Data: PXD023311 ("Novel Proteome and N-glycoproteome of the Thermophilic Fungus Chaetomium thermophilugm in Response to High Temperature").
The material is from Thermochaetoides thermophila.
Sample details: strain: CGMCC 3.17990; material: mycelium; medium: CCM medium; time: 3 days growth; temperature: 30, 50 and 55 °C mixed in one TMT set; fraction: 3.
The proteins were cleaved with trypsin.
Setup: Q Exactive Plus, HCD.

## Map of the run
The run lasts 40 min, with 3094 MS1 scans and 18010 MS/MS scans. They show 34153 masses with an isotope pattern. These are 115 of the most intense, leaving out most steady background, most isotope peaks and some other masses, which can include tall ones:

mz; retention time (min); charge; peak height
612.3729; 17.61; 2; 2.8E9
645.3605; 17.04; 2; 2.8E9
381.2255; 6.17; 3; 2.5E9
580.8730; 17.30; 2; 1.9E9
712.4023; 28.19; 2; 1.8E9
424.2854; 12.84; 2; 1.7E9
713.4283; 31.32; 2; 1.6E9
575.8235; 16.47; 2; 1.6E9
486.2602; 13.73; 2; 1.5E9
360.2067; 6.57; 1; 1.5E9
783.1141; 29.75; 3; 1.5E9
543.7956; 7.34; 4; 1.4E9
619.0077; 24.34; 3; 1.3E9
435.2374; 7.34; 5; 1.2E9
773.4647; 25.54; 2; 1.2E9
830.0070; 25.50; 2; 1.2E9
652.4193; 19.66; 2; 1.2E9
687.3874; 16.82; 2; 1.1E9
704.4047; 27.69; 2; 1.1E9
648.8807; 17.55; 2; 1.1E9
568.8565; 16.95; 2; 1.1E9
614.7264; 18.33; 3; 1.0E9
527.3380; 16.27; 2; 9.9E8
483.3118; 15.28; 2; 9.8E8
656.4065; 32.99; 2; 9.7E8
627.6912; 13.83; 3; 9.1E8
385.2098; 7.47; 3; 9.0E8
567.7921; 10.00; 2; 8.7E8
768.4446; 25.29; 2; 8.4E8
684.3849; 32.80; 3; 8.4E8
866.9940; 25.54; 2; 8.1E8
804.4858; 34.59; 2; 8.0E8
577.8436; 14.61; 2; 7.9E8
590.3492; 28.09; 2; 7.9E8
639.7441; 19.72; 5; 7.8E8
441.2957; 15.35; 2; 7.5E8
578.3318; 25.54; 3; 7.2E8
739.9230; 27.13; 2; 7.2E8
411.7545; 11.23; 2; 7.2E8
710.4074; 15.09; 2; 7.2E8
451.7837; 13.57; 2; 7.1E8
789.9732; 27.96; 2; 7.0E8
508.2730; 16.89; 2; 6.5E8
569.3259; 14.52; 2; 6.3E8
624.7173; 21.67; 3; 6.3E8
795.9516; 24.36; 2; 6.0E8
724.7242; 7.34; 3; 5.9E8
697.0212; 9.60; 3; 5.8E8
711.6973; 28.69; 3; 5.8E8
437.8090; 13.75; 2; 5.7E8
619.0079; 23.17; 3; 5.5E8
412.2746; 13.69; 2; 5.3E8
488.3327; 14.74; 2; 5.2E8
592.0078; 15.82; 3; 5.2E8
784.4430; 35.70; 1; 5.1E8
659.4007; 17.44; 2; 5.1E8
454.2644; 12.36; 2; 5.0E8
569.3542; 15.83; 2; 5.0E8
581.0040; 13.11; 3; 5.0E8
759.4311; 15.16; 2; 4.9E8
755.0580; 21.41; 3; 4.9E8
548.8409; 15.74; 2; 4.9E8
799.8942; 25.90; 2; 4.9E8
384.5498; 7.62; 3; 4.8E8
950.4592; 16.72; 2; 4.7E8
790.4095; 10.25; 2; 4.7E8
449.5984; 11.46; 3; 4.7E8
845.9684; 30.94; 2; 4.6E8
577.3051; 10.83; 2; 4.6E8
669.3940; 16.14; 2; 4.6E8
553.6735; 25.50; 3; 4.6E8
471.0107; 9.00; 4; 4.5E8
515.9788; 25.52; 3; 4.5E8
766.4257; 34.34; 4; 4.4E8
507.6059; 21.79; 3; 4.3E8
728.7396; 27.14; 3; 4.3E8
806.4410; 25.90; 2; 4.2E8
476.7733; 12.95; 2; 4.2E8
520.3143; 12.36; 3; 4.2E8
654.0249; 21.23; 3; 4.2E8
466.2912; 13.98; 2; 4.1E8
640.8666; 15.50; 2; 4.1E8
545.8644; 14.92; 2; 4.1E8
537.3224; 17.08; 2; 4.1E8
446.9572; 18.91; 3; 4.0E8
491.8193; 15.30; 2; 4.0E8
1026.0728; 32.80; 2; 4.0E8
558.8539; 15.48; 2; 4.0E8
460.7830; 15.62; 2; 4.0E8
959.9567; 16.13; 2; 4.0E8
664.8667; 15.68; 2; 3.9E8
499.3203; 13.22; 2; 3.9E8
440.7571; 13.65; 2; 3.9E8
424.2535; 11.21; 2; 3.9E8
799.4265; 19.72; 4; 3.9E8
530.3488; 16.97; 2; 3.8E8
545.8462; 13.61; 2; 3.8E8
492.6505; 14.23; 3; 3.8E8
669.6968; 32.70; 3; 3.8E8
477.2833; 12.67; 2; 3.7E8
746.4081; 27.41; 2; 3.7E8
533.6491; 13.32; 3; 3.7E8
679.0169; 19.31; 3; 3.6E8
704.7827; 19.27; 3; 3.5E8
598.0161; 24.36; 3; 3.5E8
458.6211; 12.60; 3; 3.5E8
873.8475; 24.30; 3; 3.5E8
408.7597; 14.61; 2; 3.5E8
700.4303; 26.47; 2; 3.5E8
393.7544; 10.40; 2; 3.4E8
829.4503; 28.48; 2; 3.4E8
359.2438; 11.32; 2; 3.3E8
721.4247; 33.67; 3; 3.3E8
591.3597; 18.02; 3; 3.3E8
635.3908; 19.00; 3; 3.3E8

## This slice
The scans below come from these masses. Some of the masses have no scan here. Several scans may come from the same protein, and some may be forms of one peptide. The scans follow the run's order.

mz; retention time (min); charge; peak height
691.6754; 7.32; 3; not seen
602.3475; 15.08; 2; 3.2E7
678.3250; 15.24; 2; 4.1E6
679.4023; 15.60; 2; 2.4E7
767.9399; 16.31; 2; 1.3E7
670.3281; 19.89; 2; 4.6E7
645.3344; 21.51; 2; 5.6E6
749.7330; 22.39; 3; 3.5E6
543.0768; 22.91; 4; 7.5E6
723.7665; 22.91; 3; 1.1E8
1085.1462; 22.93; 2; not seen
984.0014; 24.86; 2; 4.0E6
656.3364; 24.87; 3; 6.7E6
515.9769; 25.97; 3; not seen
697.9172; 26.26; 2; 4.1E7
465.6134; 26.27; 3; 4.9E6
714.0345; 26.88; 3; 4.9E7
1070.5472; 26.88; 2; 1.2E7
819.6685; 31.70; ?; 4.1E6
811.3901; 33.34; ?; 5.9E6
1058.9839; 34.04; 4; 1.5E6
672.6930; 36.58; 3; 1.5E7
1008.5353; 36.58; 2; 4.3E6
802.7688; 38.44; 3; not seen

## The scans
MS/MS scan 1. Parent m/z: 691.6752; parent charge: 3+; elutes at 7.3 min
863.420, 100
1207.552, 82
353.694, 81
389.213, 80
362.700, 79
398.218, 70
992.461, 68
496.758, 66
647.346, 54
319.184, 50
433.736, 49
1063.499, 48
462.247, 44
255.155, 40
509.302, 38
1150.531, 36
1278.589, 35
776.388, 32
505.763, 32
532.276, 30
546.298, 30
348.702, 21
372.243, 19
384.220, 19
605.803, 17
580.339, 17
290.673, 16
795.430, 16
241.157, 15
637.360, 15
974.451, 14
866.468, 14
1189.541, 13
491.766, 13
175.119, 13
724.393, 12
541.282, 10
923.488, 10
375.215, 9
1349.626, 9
Peptide matches:
1. [TMT6plex]-AAHAGSAAGSAESETGSVQR [very high]
Protein: Eukaryotic translation initiation factor 3 subunit A (TIF32, G0SHB1, Chaetomium thermophilum)
Fragment annotation:
  175.119 y1
  255.155 b3^2+
  290.673 b4^2+
  319.184 b5^2+
  353.694 b6-H2O^2+
  362.700 b6^2+
  372.243 b2
  389.213 b7-H2O^2+
  398.218 b7^2+
  433.736 b8^2+
  462.247 b9^2+
  496.758 b10-H2O^2+
  505.763 b10^2+
  509.302 b3
  532.276 b11-H2O^2+
  541.282 b11^2+
  546.298 y5
  580.339 b4
  605.803 b12^2+
  637.360 b5
  647.346 y6
  724.393 b6
  776.388 y7
  795.430 b7
  863.420 y8
  866.468 b8
  923.488 b9
  974.451 y9-H2O
  992.461 y9
  1063.499 y10
  1150.531 y11
  1189.541 y12-H2O
  1207.552 y12
  1278.589 y13
  1349.626 y14

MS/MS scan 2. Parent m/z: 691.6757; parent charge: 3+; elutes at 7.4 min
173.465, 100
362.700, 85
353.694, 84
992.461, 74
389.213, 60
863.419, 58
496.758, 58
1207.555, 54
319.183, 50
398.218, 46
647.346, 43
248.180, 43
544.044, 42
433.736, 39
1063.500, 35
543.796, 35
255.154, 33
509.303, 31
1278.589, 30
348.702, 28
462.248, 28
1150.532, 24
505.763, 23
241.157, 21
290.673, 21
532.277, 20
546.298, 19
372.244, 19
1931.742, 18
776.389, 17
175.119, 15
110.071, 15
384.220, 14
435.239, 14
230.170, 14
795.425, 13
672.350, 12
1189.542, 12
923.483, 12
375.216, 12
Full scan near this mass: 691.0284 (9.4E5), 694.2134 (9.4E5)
The same precursor as scan 1 and at about the same time. Recurring here: scan 1's y6, y7, y8, y9, y10, y11, y12 and y13.
Peptide matches:
1. [TMT6plex]-AAHAGSAAGSAESETGSVQR [very high]
Protein: Eukaryotic translation initiation factor 3 subunit A (TIF32, G0SHB1, Chaetomium thermophilum)
Fragment annotation:
  110.071 H immonium
  175.119 y1
  230.170 whole tag
  255.154 b3^2+
  290.673 b4^2+
  319.183 b5^2+
  353.694 b6-H2O^2+
  362.700 b6^2+
  372.244 b2
  389.213 b7-H2O^2+
  398.218 b7^2+
  433.736 b8^2+
  462.248 b9^2+
  496.758 b10-H2O^2+
  505.763 b10^2+
  509.303 b3
  532.277 b11-H2O^2+
  546.298 y5
  647.346 y6
  776.389 y7
  795.425 b7
  863.419 y8
  923.483 b9
  992.461 y9
  1063.500 y10
  1150.532 y11
  1189.542 y12-H2O
  1207.555 y12
  1278.589 y13

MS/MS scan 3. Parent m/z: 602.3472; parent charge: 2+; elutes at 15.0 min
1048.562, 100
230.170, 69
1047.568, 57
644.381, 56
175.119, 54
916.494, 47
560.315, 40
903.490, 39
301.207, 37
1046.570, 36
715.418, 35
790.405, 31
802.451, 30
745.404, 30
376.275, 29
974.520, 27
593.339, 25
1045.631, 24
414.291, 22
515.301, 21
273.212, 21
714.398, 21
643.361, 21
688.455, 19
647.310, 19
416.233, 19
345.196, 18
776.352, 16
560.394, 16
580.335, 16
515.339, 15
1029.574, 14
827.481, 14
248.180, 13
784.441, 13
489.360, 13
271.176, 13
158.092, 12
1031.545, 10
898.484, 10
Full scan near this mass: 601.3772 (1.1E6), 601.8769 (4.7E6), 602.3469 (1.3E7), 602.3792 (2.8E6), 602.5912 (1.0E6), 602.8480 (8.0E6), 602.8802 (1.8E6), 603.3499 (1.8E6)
Peptide matches:
1. [TMT6plex]-ALTEASNLR [very high]
Protein: Nuclear segregation protein (Bfr1)-like protein (CTHT_0030150, G0S3P7, Chaetomium thermophilum)
Fragment annotation:
  158.092 y1-NH3
  175.119 y1
  230.170 whole tag
  271.176 y2-NH3
  273.212 a1
  301.207 b1
  414.291 b2
  515.339 b3
  560.315 y5
  593.339 p-H2O^2+
  644.381 b4
  715.418 b5
  784.441 b6-H2O
  790.405 y7
  802.451 b6
  898.484 b7-H2O
  903.490 y8
  916.494 b7
  1029.574 b8
Looks chimeric with: [TMT6plex]-DAVQAIK[TMT6plex], charge 2, m/z 601.88; its peaks: y1 376.275, b2 416.233, y2 489.360, b3 515.301, y3 560.394, b4 643.361, y4 688.455, b5 714.398, b6 827.481

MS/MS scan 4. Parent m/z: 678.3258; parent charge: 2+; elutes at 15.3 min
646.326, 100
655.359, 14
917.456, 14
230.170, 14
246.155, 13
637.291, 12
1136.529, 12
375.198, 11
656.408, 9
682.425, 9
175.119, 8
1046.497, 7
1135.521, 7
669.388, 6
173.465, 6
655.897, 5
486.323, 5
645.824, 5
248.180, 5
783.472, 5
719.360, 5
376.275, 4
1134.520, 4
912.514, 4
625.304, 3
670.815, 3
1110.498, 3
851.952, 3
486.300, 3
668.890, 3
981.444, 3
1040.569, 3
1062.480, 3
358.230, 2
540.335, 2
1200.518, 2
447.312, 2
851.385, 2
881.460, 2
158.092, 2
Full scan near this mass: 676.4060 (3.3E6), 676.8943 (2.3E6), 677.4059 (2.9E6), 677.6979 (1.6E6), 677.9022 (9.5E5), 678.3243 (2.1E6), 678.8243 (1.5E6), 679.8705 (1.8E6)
Peptide matches:
1. [TMT6plex]-GAM[Oxidation]VDFDEAR [very high]
Protein: Eukaryotic translation initiation factor 3 subunit A (TIF32, G0SHB1, Chaetomium thermophilum)
Fragment annotation:
  158.092 y1-NH3
  175.119 y1
  230.170 whole tag
  246.155 y2
  358.230 b2
  375.198 y3
  540.335 b4-CH4SO
  637.291 y5
  646.326 p-CH4SO^2+
  655.359 b5-CH4SO
  719.360 b5
  851.385 y7
  917.456 b7-CH4SO
  981.444 b7
  1046.497 b8-CH4SO
  1110.498 b8

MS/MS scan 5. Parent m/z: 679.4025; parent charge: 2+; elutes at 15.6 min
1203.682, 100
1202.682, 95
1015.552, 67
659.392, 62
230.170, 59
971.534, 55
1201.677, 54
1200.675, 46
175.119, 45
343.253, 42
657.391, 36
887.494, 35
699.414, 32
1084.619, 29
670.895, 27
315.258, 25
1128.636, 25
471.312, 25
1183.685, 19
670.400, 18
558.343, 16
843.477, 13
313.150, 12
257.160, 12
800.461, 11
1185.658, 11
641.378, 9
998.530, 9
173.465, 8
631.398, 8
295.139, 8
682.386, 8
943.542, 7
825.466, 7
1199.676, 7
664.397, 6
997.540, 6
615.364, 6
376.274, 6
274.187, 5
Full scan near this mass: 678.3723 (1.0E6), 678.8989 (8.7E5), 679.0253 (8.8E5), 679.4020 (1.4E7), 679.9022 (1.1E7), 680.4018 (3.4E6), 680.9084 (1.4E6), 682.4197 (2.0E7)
Peptide matches:
1. [TMT6plex]-LQSTPSQIVR [very high]
Protein: Eukaryotic translation initiation factor 3 subunit A (TIF32, G0SHB1, Chaetomium thermophilum)
Fragment annotation:
  175.119 y1
  230.170 whole tag
  257.160 y2-NH3
  274.187 y2
  295.139 int. PSQ-H2O
  313.150 int. PSQ
  315.258 a1
  343.253 b1
  471.312 b2
  558.343 b3
  631.398 a4
  641.378 b4-H2O
  659.392 b4
  670.400 p-H2O^2+
  670.895 p-NH3^2+
  682.386 y6-NH3
  699.414 y6
  800.461 y7
  825.466 b6-H2O
  843.477 b6
  887.494 y8
  943.542 a7
  971.534 b7
  997.540 y9-H2O
  998.530 y9-NH3
  1015.552 y9
  1084.619 b8
  1183.685 b9

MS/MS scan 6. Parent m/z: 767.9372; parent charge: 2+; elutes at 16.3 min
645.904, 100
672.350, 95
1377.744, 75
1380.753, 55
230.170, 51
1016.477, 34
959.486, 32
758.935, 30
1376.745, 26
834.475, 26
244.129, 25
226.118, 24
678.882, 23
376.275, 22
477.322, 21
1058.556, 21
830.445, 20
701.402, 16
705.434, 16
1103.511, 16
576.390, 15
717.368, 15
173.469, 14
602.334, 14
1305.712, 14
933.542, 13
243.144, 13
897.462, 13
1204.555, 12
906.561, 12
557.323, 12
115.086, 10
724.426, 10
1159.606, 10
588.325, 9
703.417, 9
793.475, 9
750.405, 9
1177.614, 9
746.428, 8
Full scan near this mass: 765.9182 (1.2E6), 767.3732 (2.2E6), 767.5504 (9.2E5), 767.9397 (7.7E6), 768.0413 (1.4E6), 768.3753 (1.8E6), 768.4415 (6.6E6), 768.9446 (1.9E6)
Peptide matches:
1. [Acetyl]-SDK[TMT6plex]VEEVTK[TMT6plex] [very high]
Protein: Cns1/TTC4 wheel domain-containing protein (CTHT_0038690, G0S8N2, Chaetomium thermophilum)
Fragment annotation:
  230.170 whole tag
  376.275 y1
  477.322 y2
  576.390 y3
  602.334 b3
  645.904 y7^2+
  701.402 b4
  703.417 y8^2+
  705.434 y4
  758.935 p-H2O^2+
  830.445 b5
  834.475 y5
  933.542 y6
  959.486 b6
  1058.556 b7
  1159.606 b8
Looks chimeric with: [TMT6plex]-AAANDPQAQTSPSDEGWVAR, charge 3, m/z 767.37; its peaks: b4 557.323, y5 588.325, b5 672.350, y6 717.368, b7 897.462, y9 1016.477, y10 1103.511, y11 1204.555

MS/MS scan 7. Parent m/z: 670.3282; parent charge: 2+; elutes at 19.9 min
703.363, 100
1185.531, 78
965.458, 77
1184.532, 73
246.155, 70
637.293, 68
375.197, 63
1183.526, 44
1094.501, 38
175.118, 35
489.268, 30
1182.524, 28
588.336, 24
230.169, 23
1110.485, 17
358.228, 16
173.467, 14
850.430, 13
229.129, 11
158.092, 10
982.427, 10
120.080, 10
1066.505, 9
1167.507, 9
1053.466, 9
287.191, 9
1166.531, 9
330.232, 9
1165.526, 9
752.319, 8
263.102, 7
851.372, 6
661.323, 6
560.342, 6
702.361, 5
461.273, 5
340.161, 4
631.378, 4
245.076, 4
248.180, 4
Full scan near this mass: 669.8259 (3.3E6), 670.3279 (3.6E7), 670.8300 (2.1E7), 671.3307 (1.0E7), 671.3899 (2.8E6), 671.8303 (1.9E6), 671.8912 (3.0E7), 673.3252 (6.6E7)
Relative to scan 4, the neutral mass is about 16.00 Da lighter. Recurring here: that scan's b2, y1, y2, y3 and y5. Shifted by that mass: that scan's b5 to 703.363, b7 to 965.458, b8 to 1094.501.
Peptide matches:
1. [TMT6plex]-GAMVDFDEAR [very high]
Protein: Eukaryotic translation initiation factor 3 subunit A (TIF32, G0SHB1, Chaetomium thermophilum)
Fragment annotation:
  120.080 F immonium
  158.092 y1-NH3
  175.118 y1
  229.129 y2-NH3
  230.169 whole tag
  245.076 int. DE
  246.155 y2
  263.102 int. DF
  287.191 b1
  330.232 a2
  358.228 b2
  375.197 y3
  461.273 a3
  489.268 b3
  560.342 a4
  588.336 b4
  637.293 y5
  661.323 p-H2O^2+
  703.363 b5
  752.319 y6
  850.430 b6
  965.458 b7
  982.427 y8
  1053.466 y9
  1066.505 a8
  1094.501 b8

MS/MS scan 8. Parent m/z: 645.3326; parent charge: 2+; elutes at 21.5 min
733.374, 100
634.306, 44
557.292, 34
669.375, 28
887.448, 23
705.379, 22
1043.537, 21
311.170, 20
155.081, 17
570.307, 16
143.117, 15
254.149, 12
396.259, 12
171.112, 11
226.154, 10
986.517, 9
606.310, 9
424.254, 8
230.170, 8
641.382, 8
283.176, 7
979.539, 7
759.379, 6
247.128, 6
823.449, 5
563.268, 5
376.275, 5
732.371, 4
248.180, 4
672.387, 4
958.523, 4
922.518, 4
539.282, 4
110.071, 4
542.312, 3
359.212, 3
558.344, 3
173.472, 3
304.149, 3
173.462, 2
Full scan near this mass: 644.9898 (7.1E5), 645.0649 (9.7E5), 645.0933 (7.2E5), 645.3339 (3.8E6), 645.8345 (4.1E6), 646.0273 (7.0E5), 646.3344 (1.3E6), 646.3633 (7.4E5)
Peptide matches:
1. [TMT6plex]-EM[Oxidation]GAVPGVGLD [very high]
Protein: Mitochondrial import receptor subunit TOM20 (CTHT_0034620, G0S6E4, Chaetomium thermophilum)
Fragment annotation:
  143.117 int. AV-CO
  155.081 int. PG
  171.112 int. AV
  230.170 whole tag
  247.128 y2
  254.149 int. VPG
  304.149 y3
  311.170 int. PGVG
  359.212 b1
  424.254 int. PGVGL
  539.282 y6-H2O
  557.292 y6
  563.268 b3
  570.307 b4-CH4SO
  606.310 a4
  634.306 b4
  669.375 b5-CH4SO
  705.379 a5
  733.374 b5
  823.449 b7-CH4SO
  887.448 b7
  922.518 b8-CH4SO
  958.523 a8
  979.539 b9-CH4SO
  986.517 b8
  1043.537 b9

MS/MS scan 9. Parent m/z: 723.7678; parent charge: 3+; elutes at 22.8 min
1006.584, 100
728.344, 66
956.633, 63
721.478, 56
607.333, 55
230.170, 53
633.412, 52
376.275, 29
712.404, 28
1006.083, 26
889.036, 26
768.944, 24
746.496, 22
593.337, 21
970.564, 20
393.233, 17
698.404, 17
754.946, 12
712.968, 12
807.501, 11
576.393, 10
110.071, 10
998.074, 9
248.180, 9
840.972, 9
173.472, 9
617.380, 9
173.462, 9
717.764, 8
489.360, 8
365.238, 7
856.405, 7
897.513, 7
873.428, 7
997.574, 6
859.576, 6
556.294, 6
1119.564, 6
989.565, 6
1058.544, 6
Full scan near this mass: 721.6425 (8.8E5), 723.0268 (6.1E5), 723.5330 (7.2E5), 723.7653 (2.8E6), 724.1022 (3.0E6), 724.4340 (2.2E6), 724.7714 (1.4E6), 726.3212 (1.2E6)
Peptide matches:
1. [TMT6plex]-YYGDQK[TMT6plex]PLIGSIK[TMT6plex] [very high]
Protein: Neutral ceramidase (CTHT_0041230, G0SA72, Chaetomium thermophilum)
Fragment annotation:
  230.170 whole tag
  365.238 a1
  376.275 y1
  393.233 b1
  489.360 y2
  556.294 b2
  576.393 y3
  607.333 b6^2+
  633.412 y4
  698.404 int. DQK[TMT6plex]P
  712.404 b8^2+
  712.968 y9-NH3^2+
  717.764 p-H2O^3+
  721.478 y9^2+
  728.344 b4
  746.496 y5
  768.944 b9^2+
  807.501 y11^2+
  840.972 b11^2+
  856.405 b5
  859.576 y6
  889.036 y12^2+
  897.513 b12^2+
  956.633 y7

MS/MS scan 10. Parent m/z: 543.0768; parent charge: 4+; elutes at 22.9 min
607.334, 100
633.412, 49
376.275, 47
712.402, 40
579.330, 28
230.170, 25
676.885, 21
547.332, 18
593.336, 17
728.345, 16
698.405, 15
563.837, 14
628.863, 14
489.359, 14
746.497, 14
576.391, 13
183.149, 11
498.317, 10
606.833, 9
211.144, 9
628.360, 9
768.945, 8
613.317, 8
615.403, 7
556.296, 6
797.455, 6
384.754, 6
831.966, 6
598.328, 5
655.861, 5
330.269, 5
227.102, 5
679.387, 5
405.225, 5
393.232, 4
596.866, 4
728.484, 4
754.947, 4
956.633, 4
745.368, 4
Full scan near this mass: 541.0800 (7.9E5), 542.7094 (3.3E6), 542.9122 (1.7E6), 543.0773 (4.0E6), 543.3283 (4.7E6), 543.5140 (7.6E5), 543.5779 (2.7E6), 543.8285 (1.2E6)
The same neutral mass as scan 9, in a different charge state and at about the same time. Recurring here: that scan's b8^2+, b9^2+, y1, y2, y3, y4, y5 and y7.
Peptide matches:
1. [TMT6plex]-YYGDQK[TMT6plex]PLIGSIK[TMT6plex] [very high]
Protein: Neutral ceramidase (CTHT_0041230, G0SA72, Chaetomium thermophilum)
Fragment annotation:
  183.149 int. PL-CO
  211.144 int. PL
  230.170 whole tag
  376.275 y1
  393.232 b1
  489.359 y2
  556.296 b2
  576.391 y3
  598.328 b6-H2O^2+
  607.334 b6^2+
  613.317 b3
  615.403 y4-H2O
  633.412 y4
  655.861 b7^2+
  698.405 int. DQK[TMT6plex]P
  712.402 b8^2+
  728.345 b4
  728.484 y5-H2O
  746.497 y5
  768.945 b9^2+
  797.455 b10^2+
  831.966 b11-H2O^2+
  956.633 y7

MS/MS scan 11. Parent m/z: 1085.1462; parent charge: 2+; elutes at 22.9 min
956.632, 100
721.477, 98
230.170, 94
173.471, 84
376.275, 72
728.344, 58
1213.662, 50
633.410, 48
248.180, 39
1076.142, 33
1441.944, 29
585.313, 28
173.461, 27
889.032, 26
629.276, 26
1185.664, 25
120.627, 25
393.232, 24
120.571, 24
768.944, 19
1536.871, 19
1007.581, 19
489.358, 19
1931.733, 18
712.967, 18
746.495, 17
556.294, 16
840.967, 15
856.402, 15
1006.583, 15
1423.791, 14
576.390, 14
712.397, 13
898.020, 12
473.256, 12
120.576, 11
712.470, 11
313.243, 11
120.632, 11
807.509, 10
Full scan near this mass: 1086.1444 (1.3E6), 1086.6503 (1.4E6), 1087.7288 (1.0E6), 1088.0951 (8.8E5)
The same neutral mass as scan 10, in a different charge state and at about the same time. The peaks in common include that scan's b8^2+, b9^2+, y1, y2, y3, y4, y5 and y7.
Peptide matches:
1. [TMT6plex]-YYGDQK[TMT6plex]PLIGSIK[TMT6plex] [very high]
Protein: Neutral ceramidase (CTHT_0041230, G0SA72, Chaetomium thermophilum)
Fragment annotation:
  230.170 whole tag
  376.275 y1
  393.232 b1
  489.358 y2
  556.294 b2
  576.390 y3
  633.410 y4
  712.397 b8^2+
  712.470 y9-H2O^2+
  712.967 y9-NH3^2+
  721.477 y9^2+
  728.344 b4
  746.495 y5
  768.944 b9^2+
  807.509 y11^2+
  840.967 b11^2+
  856.402 b5
  889.032 y12^2+
  956.632 y7
  1076.142 p-H2O^2+
  1185.664 a6
  1213.662 b6
  1423.791 b8
  1441.944 y9
  1536.871 b9

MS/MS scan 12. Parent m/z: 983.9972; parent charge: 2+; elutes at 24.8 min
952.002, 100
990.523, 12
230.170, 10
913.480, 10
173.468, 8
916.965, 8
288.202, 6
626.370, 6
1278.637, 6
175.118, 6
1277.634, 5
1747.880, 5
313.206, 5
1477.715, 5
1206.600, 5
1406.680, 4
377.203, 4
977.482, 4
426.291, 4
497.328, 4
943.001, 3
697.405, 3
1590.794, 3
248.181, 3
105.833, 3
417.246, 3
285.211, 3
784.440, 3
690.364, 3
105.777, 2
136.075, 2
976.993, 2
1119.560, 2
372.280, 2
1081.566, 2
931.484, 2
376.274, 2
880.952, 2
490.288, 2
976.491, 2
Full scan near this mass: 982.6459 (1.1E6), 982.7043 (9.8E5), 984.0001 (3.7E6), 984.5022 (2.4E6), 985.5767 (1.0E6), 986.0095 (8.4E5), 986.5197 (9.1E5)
Peptide matches:
1. [TMT6plex]-M[Oxidation]LAEASEPAYLEEIR [very high]
Protein: Nuclear segregation protein (Bfr1)-like protein (CTHT_0030150, G0S3P7, Chaetomium thermophilum)
Fragment annotation:
  136.075 Y immonium
  175.118 y1
  230.170 whole tag
  288.202 y2
  377.203 b1
  417.246 y3
  426.291 b2-CH4SO
  490.288 b2
  497.328 b3-CH4SO
  626.370 b4-CH4SO
  690.364 b4
  697.405 b5-CH4SO
  784.440 b6-CH4SO
  913.480 b7-CH4SO
  952.002 p-CH4SO^2+
  977.482 b7
  990.523 y8
  1081.566 b9-CH4SO
  1119.560 y9
  1206.600 y10
  1277.634 y11
  1278.637 y11 iso1
  1406.680 y12
  1477.715 y13
  1590.794 y14

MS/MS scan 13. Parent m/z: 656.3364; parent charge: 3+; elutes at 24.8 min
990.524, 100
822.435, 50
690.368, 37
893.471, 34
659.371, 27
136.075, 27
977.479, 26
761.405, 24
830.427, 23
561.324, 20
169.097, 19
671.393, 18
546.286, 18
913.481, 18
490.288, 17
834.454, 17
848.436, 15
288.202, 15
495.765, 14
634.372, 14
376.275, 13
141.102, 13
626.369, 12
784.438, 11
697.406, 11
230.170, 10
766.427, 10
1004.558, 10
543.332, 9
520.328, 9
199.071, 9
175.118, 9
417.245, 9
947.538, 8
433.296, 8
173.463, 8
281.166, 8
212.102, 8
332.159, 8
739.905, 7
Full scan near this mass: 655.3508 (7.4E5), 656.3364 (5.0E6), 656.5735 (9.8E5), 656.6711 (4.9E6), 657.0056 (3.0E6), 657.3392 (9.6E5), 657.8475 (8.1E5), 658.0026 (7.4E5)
Same neutral mass as scan 12, in a different charge state and at about the same time. Shared peaks include scan 12's b2, b4, b7, y1, y2, y3 and y8.
Peptide matches:
1. [TMT6plex]-M[Oxidation]LAEASEPAYLEEIR [very high]
Protein: Nuclear segregation protein (Bfr1)-like protein (CTHT_0030150, G0S3P7, Chaetomium thermophilum)
Fragment annotation:
  136.075 Y immonium
  141.102 int. PA-CO
  169.097 int. PA
  175.118 y1
  230.170 whole tag
  288.202 y2
  332.159 int. PAY
  417.245 y3
  490.288 b2
  495.765 y8^2+
  546.286 y4
  561.324 b3
  626.369 b4-CH4SO
  659.371 y5
  690.368 b4
  697.406 b5-CH4SO
  761.405 b5
  784.438 b6-CH4SO
  822.435 y6
  830.427 b6-H2O
  848.436 b6
  893.471 y7
  913.481 b7-CH4SO
  977.479 b7
  990.524 y8

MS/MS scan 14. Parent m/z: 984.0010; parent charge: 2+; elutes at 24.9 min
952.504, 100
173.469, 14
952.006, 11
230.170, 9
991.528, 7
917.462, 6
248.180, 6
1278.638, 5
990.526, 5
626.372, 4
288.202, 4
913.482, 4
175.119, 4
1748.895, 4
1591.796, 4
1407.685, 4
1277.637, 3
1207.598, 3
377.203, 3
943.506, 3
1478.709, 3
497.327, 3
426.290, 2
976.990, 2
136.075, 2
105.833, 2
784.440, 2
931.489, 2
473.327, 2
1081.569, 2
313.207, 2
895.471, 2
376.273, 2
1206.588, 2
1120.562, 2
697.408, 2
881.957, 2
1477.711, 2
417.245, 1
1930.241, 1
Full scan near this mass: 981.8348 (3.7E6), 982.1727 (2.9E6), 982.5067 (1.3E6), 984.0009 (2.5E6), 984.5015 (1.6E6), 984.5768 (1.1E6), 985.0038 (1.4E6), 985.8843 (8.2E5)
Same neutral mass as scan 13, at another charge and at about the same time. Shared peaks include scan 13's y1, y2, y3 and y8.
Peptide matches:
1. [TMT6plex]-M[Oxidation]LAEASEPAYLEEIR [high]
Protein: Nuclear segregation protein (Bfr1)-like protein (CTHT_0030150, G0S3P7, Chaetomium thermophilum)
Fragment annotation:
  136.075 Y immonium
  175.119 y1
  230.170 whole tag
  288.202 y2
  377.203 b1
  417.245 y3
  426.290 b2-CH4SO
  497.327 b3-CH4SO
  626.372 b4-CH4SO
  697.408 b5-CH4SO
  784.440 b6-CH4SO
  913.482 b7-CH4SO
  952.006 p-CH4SO^2+
  990.526 y8
  1081.569 b9-CH4SO
  1206.588 y10
  1277.637 y11
  1477.711 y13
  1478.709 y13 iso1

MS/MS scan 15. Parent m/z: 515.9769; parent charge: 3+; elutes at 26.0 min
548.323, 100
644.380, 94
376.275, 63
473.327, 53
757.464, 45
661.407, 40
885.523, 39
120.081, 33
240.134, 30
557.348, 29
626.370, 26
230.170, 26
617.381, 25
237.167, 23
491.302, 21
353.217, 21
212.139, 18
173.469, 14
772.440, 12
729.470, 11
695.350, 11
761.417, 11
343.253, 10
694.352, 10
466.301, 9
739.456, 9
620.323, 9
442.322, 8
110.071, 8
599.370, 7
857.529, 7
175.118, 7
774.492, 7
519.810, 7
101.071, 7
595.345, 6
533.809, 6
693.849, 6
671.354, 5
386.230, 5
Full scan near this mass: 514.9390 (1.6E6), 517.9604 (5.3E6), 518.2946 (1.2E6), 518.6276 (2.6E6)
Peptide matches: no reliable match

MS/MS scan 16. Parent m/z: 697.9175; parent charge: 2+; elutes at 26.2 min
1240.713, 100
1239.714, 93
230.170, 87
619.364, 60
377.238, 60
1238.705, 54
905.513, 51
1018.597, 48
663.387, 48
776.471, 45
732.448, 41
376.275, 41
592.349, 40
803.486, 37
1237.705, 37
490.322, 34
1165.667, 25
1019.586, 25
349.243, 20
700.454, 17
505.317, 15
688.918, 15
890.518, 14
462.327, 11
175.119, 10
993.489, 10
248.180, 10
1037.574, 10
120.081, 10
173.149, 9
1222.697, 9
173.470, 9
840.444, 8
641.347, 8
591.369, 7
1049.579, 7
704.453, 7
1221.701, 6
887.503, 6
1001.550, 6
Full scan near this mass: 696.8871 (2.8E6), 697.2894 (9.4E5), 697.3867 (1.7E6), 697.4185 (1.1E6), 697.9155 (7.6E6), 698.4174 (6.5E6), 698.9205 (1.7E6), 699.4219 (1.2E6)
Peptide matches:
1. [TMT6plex]-FIELASEK[TMT6plex] [very high]
Protein: Eukaryotic translation initiation factor 3 subunit A (TIF32, G0SHB1, Chaetomium thermophilum)
Fragment annotation:
  120.081 F immonium
  230.170 whole tag
  349.243 a1
  376.275 y1
  377.238 b1
  462.327 a2
  490.322 b2
  505.317 y2
  591.369 a3
  592.349 y3
  619.364 b3
  663.387 y4
  688.918 p-H2O^2+
  704.453 a4
  732.448 b4
  776.471 y5
  803.486 b5
  887.503 y6-H2O
  890.518 b6
  905.513 y6
  1001.550 b7-H2O
  1018.597 y7

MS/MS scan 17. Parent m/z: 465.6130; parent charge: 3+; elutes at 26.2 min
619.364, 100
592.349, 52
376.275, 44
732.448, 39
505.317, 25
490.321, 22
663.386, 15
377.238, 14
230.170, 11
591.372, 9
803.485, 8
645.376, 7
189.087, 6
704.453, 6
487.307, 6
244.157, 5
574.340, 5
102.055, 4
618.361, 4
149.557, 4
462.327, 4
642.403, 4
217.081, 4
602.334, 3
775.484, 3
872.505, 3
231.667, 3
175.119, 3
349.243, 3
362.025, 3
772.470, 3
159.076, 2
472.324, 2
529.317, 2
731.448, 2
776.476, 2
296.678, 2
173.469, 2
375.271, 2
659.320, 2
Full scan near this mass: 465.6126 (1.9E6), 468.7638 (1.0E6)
Same neutral mass as scan 16, at another charge and at about the same time. Recurring here: scan 16's b3, b4, b5, y1, y2, y3, y4 and y5.
Peptide matches:
1. [TMT6plex]-FIELASEK[TMT6plex] [very high]
Protein: Eukaryotic translation initiation factor 3 subunit A (TIF32, G0SHB1, Chaetomium thermophilum)
Fragment annotation:
  102.055 E immonium
  159.076 int. AS
  189.087 int. SE-CO
  217.081 int. SE
  230.170 whole tag
  244.157 y2-H2O^2+
  296.678 y3^2+
  349.243 a1
  376.275 y1
  377.238 b1
  462.327 a2
  487.307 y2-H2O
  490.321 b2
  505.317 y2
  574.340 y3-H2O
  591.372 a3
  592.349 y3
  619.364 b3
  645.376 y4-H2O
  663.386 y4
  704.453 a4
  732.448 b4
  776.476 y5
  803.485 b5
  872.505 b6-H2O

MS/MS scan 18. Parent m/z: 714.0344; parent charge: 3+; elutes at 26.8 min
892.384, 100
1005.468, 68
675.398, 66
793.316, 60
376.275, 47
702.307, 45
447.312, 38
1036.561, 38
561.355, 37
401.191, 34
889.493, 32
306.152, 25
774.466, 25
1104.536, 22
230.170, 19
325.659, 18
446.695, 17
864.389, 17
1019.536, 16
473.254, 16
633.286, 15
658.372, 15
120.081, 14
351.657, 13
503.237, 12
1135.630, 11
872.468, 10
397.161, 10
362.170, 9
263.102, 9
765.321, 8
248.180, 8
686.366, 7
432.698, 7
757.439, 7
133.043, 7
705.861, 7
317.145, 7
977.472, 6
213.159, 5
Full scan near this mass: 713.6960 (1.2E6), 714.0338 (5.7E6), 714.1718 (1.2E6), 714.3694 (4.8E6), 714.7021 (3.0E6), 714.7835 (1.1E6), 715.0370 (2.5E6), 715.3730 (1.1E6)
Peptide matches:
1. [TMT6plex]-GADC[Carbamidomethyl]C[Carbamidomethyl]VLVFDVNNAK[TMT6plex] [very high]
Protein: Rab small monomeric GTPase-like protein (CTHT_0065990, G0SGE1, Chaetomium thermophilum)
Fragment annotation:
  120.081 F immonium
  133.043 C(cam) immonium
  213.159 int. VL
  230.170 whole tag
  263.102 int. FD
  362.170 int. VFD
  376.275 y1
  447.312 y2
  473.254 b3
  561.355 y3
  633.286 b4
  658.372 y4-NH3
  675.398 y4
  757.439 y5-NH3
  765.321 a5
  774.466 y5
  793.316 b5
  864.389 a6
  872.468 y6-NH3
  889.493 y6
  892.384 b6
  977.472 a7
  1005.468 b7
  1019.536 y7-NH3
  1036.561 y7
  1104.536 b8
  1135.630 y8

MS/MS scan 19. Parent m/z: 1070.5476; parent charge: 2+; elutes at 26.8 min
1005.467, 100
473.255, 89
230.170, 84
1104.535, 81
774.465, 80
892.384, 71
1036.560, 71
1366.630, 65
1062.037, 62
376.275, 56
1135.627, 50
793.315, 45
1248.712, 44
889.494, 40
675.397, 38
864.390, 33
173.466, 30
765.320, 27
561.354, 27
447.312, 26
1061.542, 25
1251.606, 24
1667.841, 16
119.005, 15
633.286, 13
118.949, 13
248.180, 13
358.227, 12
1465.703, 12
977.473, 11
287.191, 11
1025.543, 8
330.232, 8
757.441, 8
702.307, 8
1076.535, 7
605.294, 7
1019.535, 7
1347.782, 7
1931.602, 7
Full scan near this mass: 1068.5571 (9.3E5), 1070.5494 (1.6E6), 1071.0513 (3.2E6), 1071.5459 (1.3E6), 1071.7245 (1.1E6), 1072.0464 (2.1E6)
Same neutral mass as scan 18, in a different charge state and at about the same time. Recurring here: scan 18's y1, y2, y3, y4, y5, y6, y7 and y8.
Peptide matches:
1. [TMT6plex]-GADC[Carbamidomethyl]C[Carbamidomethyl]VLVFDVNNAK[TMT6plex] [very high]
Protein: Rab small monomeric GTPase-like protein (CTHT_0065990, G0SGE1, Chaetomium thermophilum)
Fragment annotation:
  230.170 whole tag
  287.191 b1
  330.232 a2
  358.227 b2
  376.275 y1
  447.312 y2
  473.255 b3
  561.354 y3
  605.294 a4
  633.286 b4
  675.397 y4
  757.441 y5-NH3
  765.320 a5
  774.465 y5
  793.315 b5
  864.390 a6
  889.494 y6
  892.384 b6
  977.473 a7
  1005.467 b7
  1019.535 y7-NH3
  1036.560 y7
  1061.542 p-H2O^2+
  1062.037 p-NH3^2+
  1076.535 a8
  1104.535 b8
  1135.627 y8
  1248.712 y9
  1251.606 b9
  1347.782 y10
  1366.630 b10
  1465.703 b11
  1667.841 y12

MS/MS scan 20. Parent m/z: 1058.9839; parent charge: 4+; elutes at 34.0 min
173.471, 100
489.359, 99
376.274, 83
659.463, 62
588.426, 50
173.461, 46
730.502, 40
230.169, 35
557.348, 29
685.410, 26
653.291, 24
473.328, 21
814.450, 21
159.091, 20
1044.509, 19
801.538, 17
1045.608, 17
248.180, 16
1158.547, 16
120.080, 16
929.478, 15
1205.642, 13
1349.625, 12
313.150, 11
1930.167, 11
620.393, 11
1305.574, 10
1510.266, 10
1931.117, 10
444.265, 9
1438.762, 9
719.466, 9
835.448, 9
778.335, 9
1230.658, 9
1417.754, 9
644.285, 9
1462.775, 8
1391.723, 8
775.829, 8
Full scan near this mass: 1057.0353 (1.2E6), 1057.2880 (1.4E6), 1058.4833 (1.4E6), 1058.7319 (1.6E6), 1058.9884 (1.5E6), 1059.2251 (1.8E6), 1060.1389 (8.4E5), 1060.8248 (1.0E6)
Peptide matches:
1. [TMT6plex]-DVLQEDDNM[Oxidation]EDFLNPNTATMDDAWC[Carbamidomethyl]DEAAAVLK[TMT6plex] with an M+2 precursor [moderate]
2. [TMT6plex]-DVLQEDDNM[Oxidation]EDFLN[Deamidated]PNTATMDDAWC[Carbamidomethyl]DEAAAVLK[TMT6plex] with an M+1 precursor [very low]
3. [TMT6plex]-DVLQEDDNM[Oxidation]EDFLNPN[Deamidated]TATMDDAWC[Carbamidomethyl]DEAAAVLK[TMT6plex] with an M+1 precursor [very low]
The 1 Da shift has two readings: isotope or deamidation.
Protein: glutamate--tRNA ligase (CTHT_0024950, G0S5P0, Chaetomium thermophilum)
Fragment annotation for the leading candidate:
  120.080 F immonium
  159.091 W immonium
  230.169 whole tag
  313.150 int. PNT
  376.274 y1
  444.265 b2
  489.359 y2
  557.348 b3
  588.426 y3
  659.463 y4
  685.410 b4
  730.502 y5
  801.538 y6
  814.450 b5
  929.478 b6
  1044.509 b7
  1045.608 y8
  1158.547 b8
  1205.642 y9
  1305.574 b9
  1391.723 y10

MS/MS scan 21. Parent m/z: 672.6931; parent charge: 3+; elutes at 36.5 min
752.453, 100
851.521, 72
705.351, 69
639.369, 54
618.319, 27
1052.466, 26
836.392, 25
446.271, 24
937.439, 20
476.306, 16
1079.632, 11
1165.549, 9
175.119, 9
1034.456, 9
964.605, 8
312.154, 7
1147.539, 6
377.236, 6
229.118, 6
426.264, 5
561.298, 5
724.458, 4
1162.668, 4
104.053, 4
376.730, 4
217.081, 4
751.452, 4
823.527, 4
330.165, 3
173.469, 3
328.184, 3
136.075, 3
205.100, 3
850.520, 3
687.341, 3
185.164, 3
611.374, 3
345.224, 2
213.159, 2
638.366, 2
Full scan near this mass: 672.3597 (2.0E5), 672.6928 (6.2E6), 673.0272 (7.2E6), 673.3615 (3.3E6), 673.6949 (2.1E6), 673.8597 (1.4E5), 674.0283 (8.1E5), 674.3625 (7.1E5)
Peptide matches:
1. [TMT6plex]-FVYLVLDTMSGDTAVR [very high]
Protein: Neutral ceramidase (CTHT_0041230, G0SA72, Chaetomium thermophilum)
Fragment annotation:
  104.053 M immonium
  136.075 Y immonium
  175.119 y1
  185.164 int. LV-CO
  213.159 int. LV
  217.081 int. DT
  229.118 int. LD
  312.154 int. LDT-H2O
  328.184 int. VLD
  330.165 int. LDT
  345.224 y3
  377.236 b1
  446.271 y4
  476.306 b2
  561.298 y5
  611.374 a3
  618.319 y6
  639.369 b3
  687.341 y7-H2O
  705.351 y7
  724.458 a4
  752.453 b4
  823.527 a5
  836.392 y8
  851.521 b5
  937.439 y9
  964.605 b6
  1034.456 y10-H2O
  1052.466 y10
  1079.632 b7
  1147.539 y11-H2O
  1162.668 b8-H2O
  1165.549 y11

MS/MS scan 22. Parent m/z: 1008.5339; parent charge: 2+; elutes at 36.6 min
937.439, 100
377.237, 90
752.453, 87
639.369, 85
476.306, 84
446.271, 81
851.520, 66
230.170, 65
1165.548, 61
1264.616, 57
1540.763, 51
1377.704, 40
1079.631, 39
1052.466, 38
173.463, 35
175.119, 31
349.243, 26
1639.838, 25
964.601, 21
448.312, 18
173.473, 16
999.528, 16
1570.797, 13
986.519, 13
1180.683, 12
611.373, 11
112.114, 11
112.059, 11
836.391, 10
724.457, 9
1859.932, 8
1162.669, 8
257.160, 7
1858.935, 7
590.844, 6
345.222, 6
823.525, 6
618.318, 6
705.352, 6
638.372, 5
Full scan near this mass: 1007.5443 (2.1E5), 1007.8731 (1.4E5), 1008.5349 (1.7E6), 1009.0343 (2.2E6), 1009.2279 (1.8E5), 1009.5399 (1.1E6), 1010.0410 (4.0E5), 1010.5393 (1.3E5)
Same neutral mass as scan 21, at another charge and at about the same time. The peaks in common include that scan's y3, y4, y6, y7, y8, y9, y10 and y11.
Peptide matches:
1. [TMT6plex]-FVYLVLDTMSGDTAVR [very high]
Protein: Neutral ceramidase (CTHT_0041230, G0SA72, Chaetomium thermophilum)
Fragment annotation:
  175.119 y1
  230.170 whole tag
  257.160 y2-NH3
  345.222 y3
  349.243 a1
  377.237 b1
  446.271 y4
  448.312 a2
  476.306 b2
  611.373 a3
  618.318 y6
  639.369 b3
  705.352 y7
  724.457 a4
  752.453 b4
  823.525 a5
  836.391 y8
  851.520 b5
  937.439 y9
  964.601 b6
  999.528 p-H2O^2+
  1052.466 y10
  1079.631 b7
  1162.669 b8-H2O
  1165.548 y11
  1180.683 b8
  1264.616 y12
  1377.704 y13
  1540.763 y14
  1570.797 b12
  1639.838 y15

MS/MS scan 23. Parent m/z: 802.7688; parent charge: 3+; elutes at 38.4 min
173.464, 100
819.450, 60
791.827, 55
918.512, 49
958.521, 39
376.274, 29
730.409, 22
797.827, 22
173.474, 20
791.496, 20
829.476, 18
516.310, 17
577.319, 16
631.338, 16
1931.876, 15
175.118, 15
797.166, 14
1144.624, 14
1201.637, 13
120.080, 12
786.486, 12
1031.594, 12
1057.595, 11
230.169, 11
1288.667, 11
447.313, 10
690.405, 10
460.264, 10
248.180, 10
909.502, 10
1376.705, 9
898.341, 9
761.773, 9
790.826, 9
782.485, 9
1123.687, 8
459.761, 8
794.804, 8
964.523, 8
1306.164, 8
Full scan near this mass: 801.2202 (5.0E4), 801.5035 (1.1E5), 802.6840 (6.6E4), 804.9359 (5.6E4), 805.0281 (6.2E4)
Peptide matches:
1. [TMT6plex]-M[Oxidation]SLLEVLSSGSVEVVDELVR [very high]
Protein: Cns1/TTC4 wheel domain-containing protein (CTHT_0038690, G0S8N2, Chaetomium thermophilum)
Fragment annotation:
  175.118 y1
  230.169 whole tag
  516.310 y4
  577.319 b3
  631.338 y5
  690.405 b4
  730.409 y6
  819.450 b5
  829.476 y7
  918.512 b6
  958.521 y8
  1031.594 b7
  1057.595 y9
  1144.624 y10
  1201.637 y11
  1288.667 y12

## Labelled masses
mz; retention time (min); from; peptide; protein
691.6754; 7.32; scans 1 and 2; [TMT6plex]-AAHAGSAAGSAESETGSVQR; TIF32
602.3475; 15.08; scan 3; [TMT6plex]-ALTEASNLR; Nuclear segregation protein (Bfr1)-like protein (G0S3P7)
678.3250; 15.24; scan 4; [TMT6plex]-GAM[Oxidation]VDFDEAR; TIF32
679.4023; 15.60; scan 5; [TMT6plex]-LQSTPSQIVR; TIF32
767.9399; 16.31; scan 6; [Acetyl]-SDK[TMT6plex]VEEVTK[TMT6plex]; Cns1/TTC4 wheel domain-containing protein (G0S8N2)
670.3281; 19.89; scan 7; [TMT6plex]-GAMVDFDEAR; TIF32
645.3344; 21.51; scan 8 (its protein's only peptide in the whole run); [TMT6plex]-EM[Oxidation]GAVPGVGLD; Mitochondrial import receptor subunit TOM20 (G0S6E4) (rests on one peptide)
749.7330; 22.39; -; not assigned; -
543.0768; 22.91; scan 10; [TMT6plex]-YYGDQK[TMT6plex]PLIGSIK[TMT6plex]; Neutral ceramidase (G0SA72)
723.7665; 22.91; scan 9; [TMT6plex]-YYGDQK[TMT6plex]PLIGSIK[TMT6plex]; Neutral ceramidase (G0SA72)
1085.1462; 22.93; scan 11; [TMT6plex]-YYGDQK[TMT6plex]PLIGSIK[TMT6plex]; Neutral ceramidase (G0SA72)
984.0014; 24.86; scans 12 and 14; [TMT6plex]-M[Oxidation]LAEASEPAYLEEIR; Nuclear segregation protein (Bfr1)-like protein (G0S3P7)
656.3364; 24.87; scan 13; [TMT6plex]-M[Oxidation]LAEASEPAYLEEIR; Nuclear segregation protein (Bfr1)-like protein (G0S3P7)
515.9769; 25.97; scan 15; not assigned; -
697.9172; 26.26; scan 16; [TMT6plex]-FIELASEK[TMT6plex]; TIF32
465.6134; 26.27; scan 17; [TMT6plex]-FIELASEK[TMT6plex]; TIF32
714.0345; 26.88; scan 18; [TMT6plex]-GADC[Carbamidomethyl]C[Carbamidomethyl]VLVFDVNNAK[TMT6plex]; Rab small monomeric GTPase-like protein (G0SGE1)
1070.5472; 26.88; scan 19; [TMT6plex]-GADC[Carbamidomethyl]C[Carbamidomethyl]VLVFDVNNAK[TMT6plex]; Rab small monomeric GTPase-like protein (G0SGE1)
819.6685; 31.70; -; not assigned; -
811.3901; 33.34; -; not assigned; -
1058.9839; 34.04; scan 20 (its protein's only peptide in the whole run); [TMT6plex]-DVLQEDDNM[Oxidation]EDFLNPNTATMDDAWC[Carbamidomethyl]DEAAAVLK[TMT6plex] with an M+2 precursor (uncertain); glutamate--tRNA ligase (G0S5P0) (rests on one peptide)
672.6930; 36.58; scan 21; [TMT6plex]-FVYLVLDTMSGDTAVR; Neutral ceramidase (G0SA72)
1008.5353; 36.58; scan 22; [TMT6plex]-FVYLVLDTMSGDTAVR; Neutral ceramidase (G0SA72)
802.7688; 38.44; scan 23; [TMT6plex]-M[Oxidation]SLLEVLSSGSVEVVDELVR; Cns1/TTC4 wheel domain-containing protein (G0S8N2)

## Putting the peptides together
- Scans 1, 2, 4, 5, 7, 16 and 17: 4 peptides of Eukaryotic translation initiation factor 3 subunit A (TIF32, G0SHB1, Chaetomium thermophilum). These scans cover residues 95-102, 359-368 and 524-553 of its 1086 residues.
- Scans 3, 12, 13 and 14: 2 peptides of Nuclear segregation protein (Bfr1)-like protein (CTHT_0030150, G0S3P7, Chaetomium thermophilum). These scans cover residues 154-162 and 294-308 of its 506 residues.
- Scans 6 and 23: 2 peptides of Cns1/TTC4 wheel domain-containing protein (CTHT_0038690, G0S8N2, Chaetomium thermophilum). These scans cover residues 2-10 and 382-401 of its 427 residues.
- Scans 9, 10, 11, 21 and 22: 2 peptides of Neutral ceramidase (CTHT_0041230, G0SA72, Chaetomium thermophilum). These scans cover residues 113-128 and 727-739 of its 751 residues.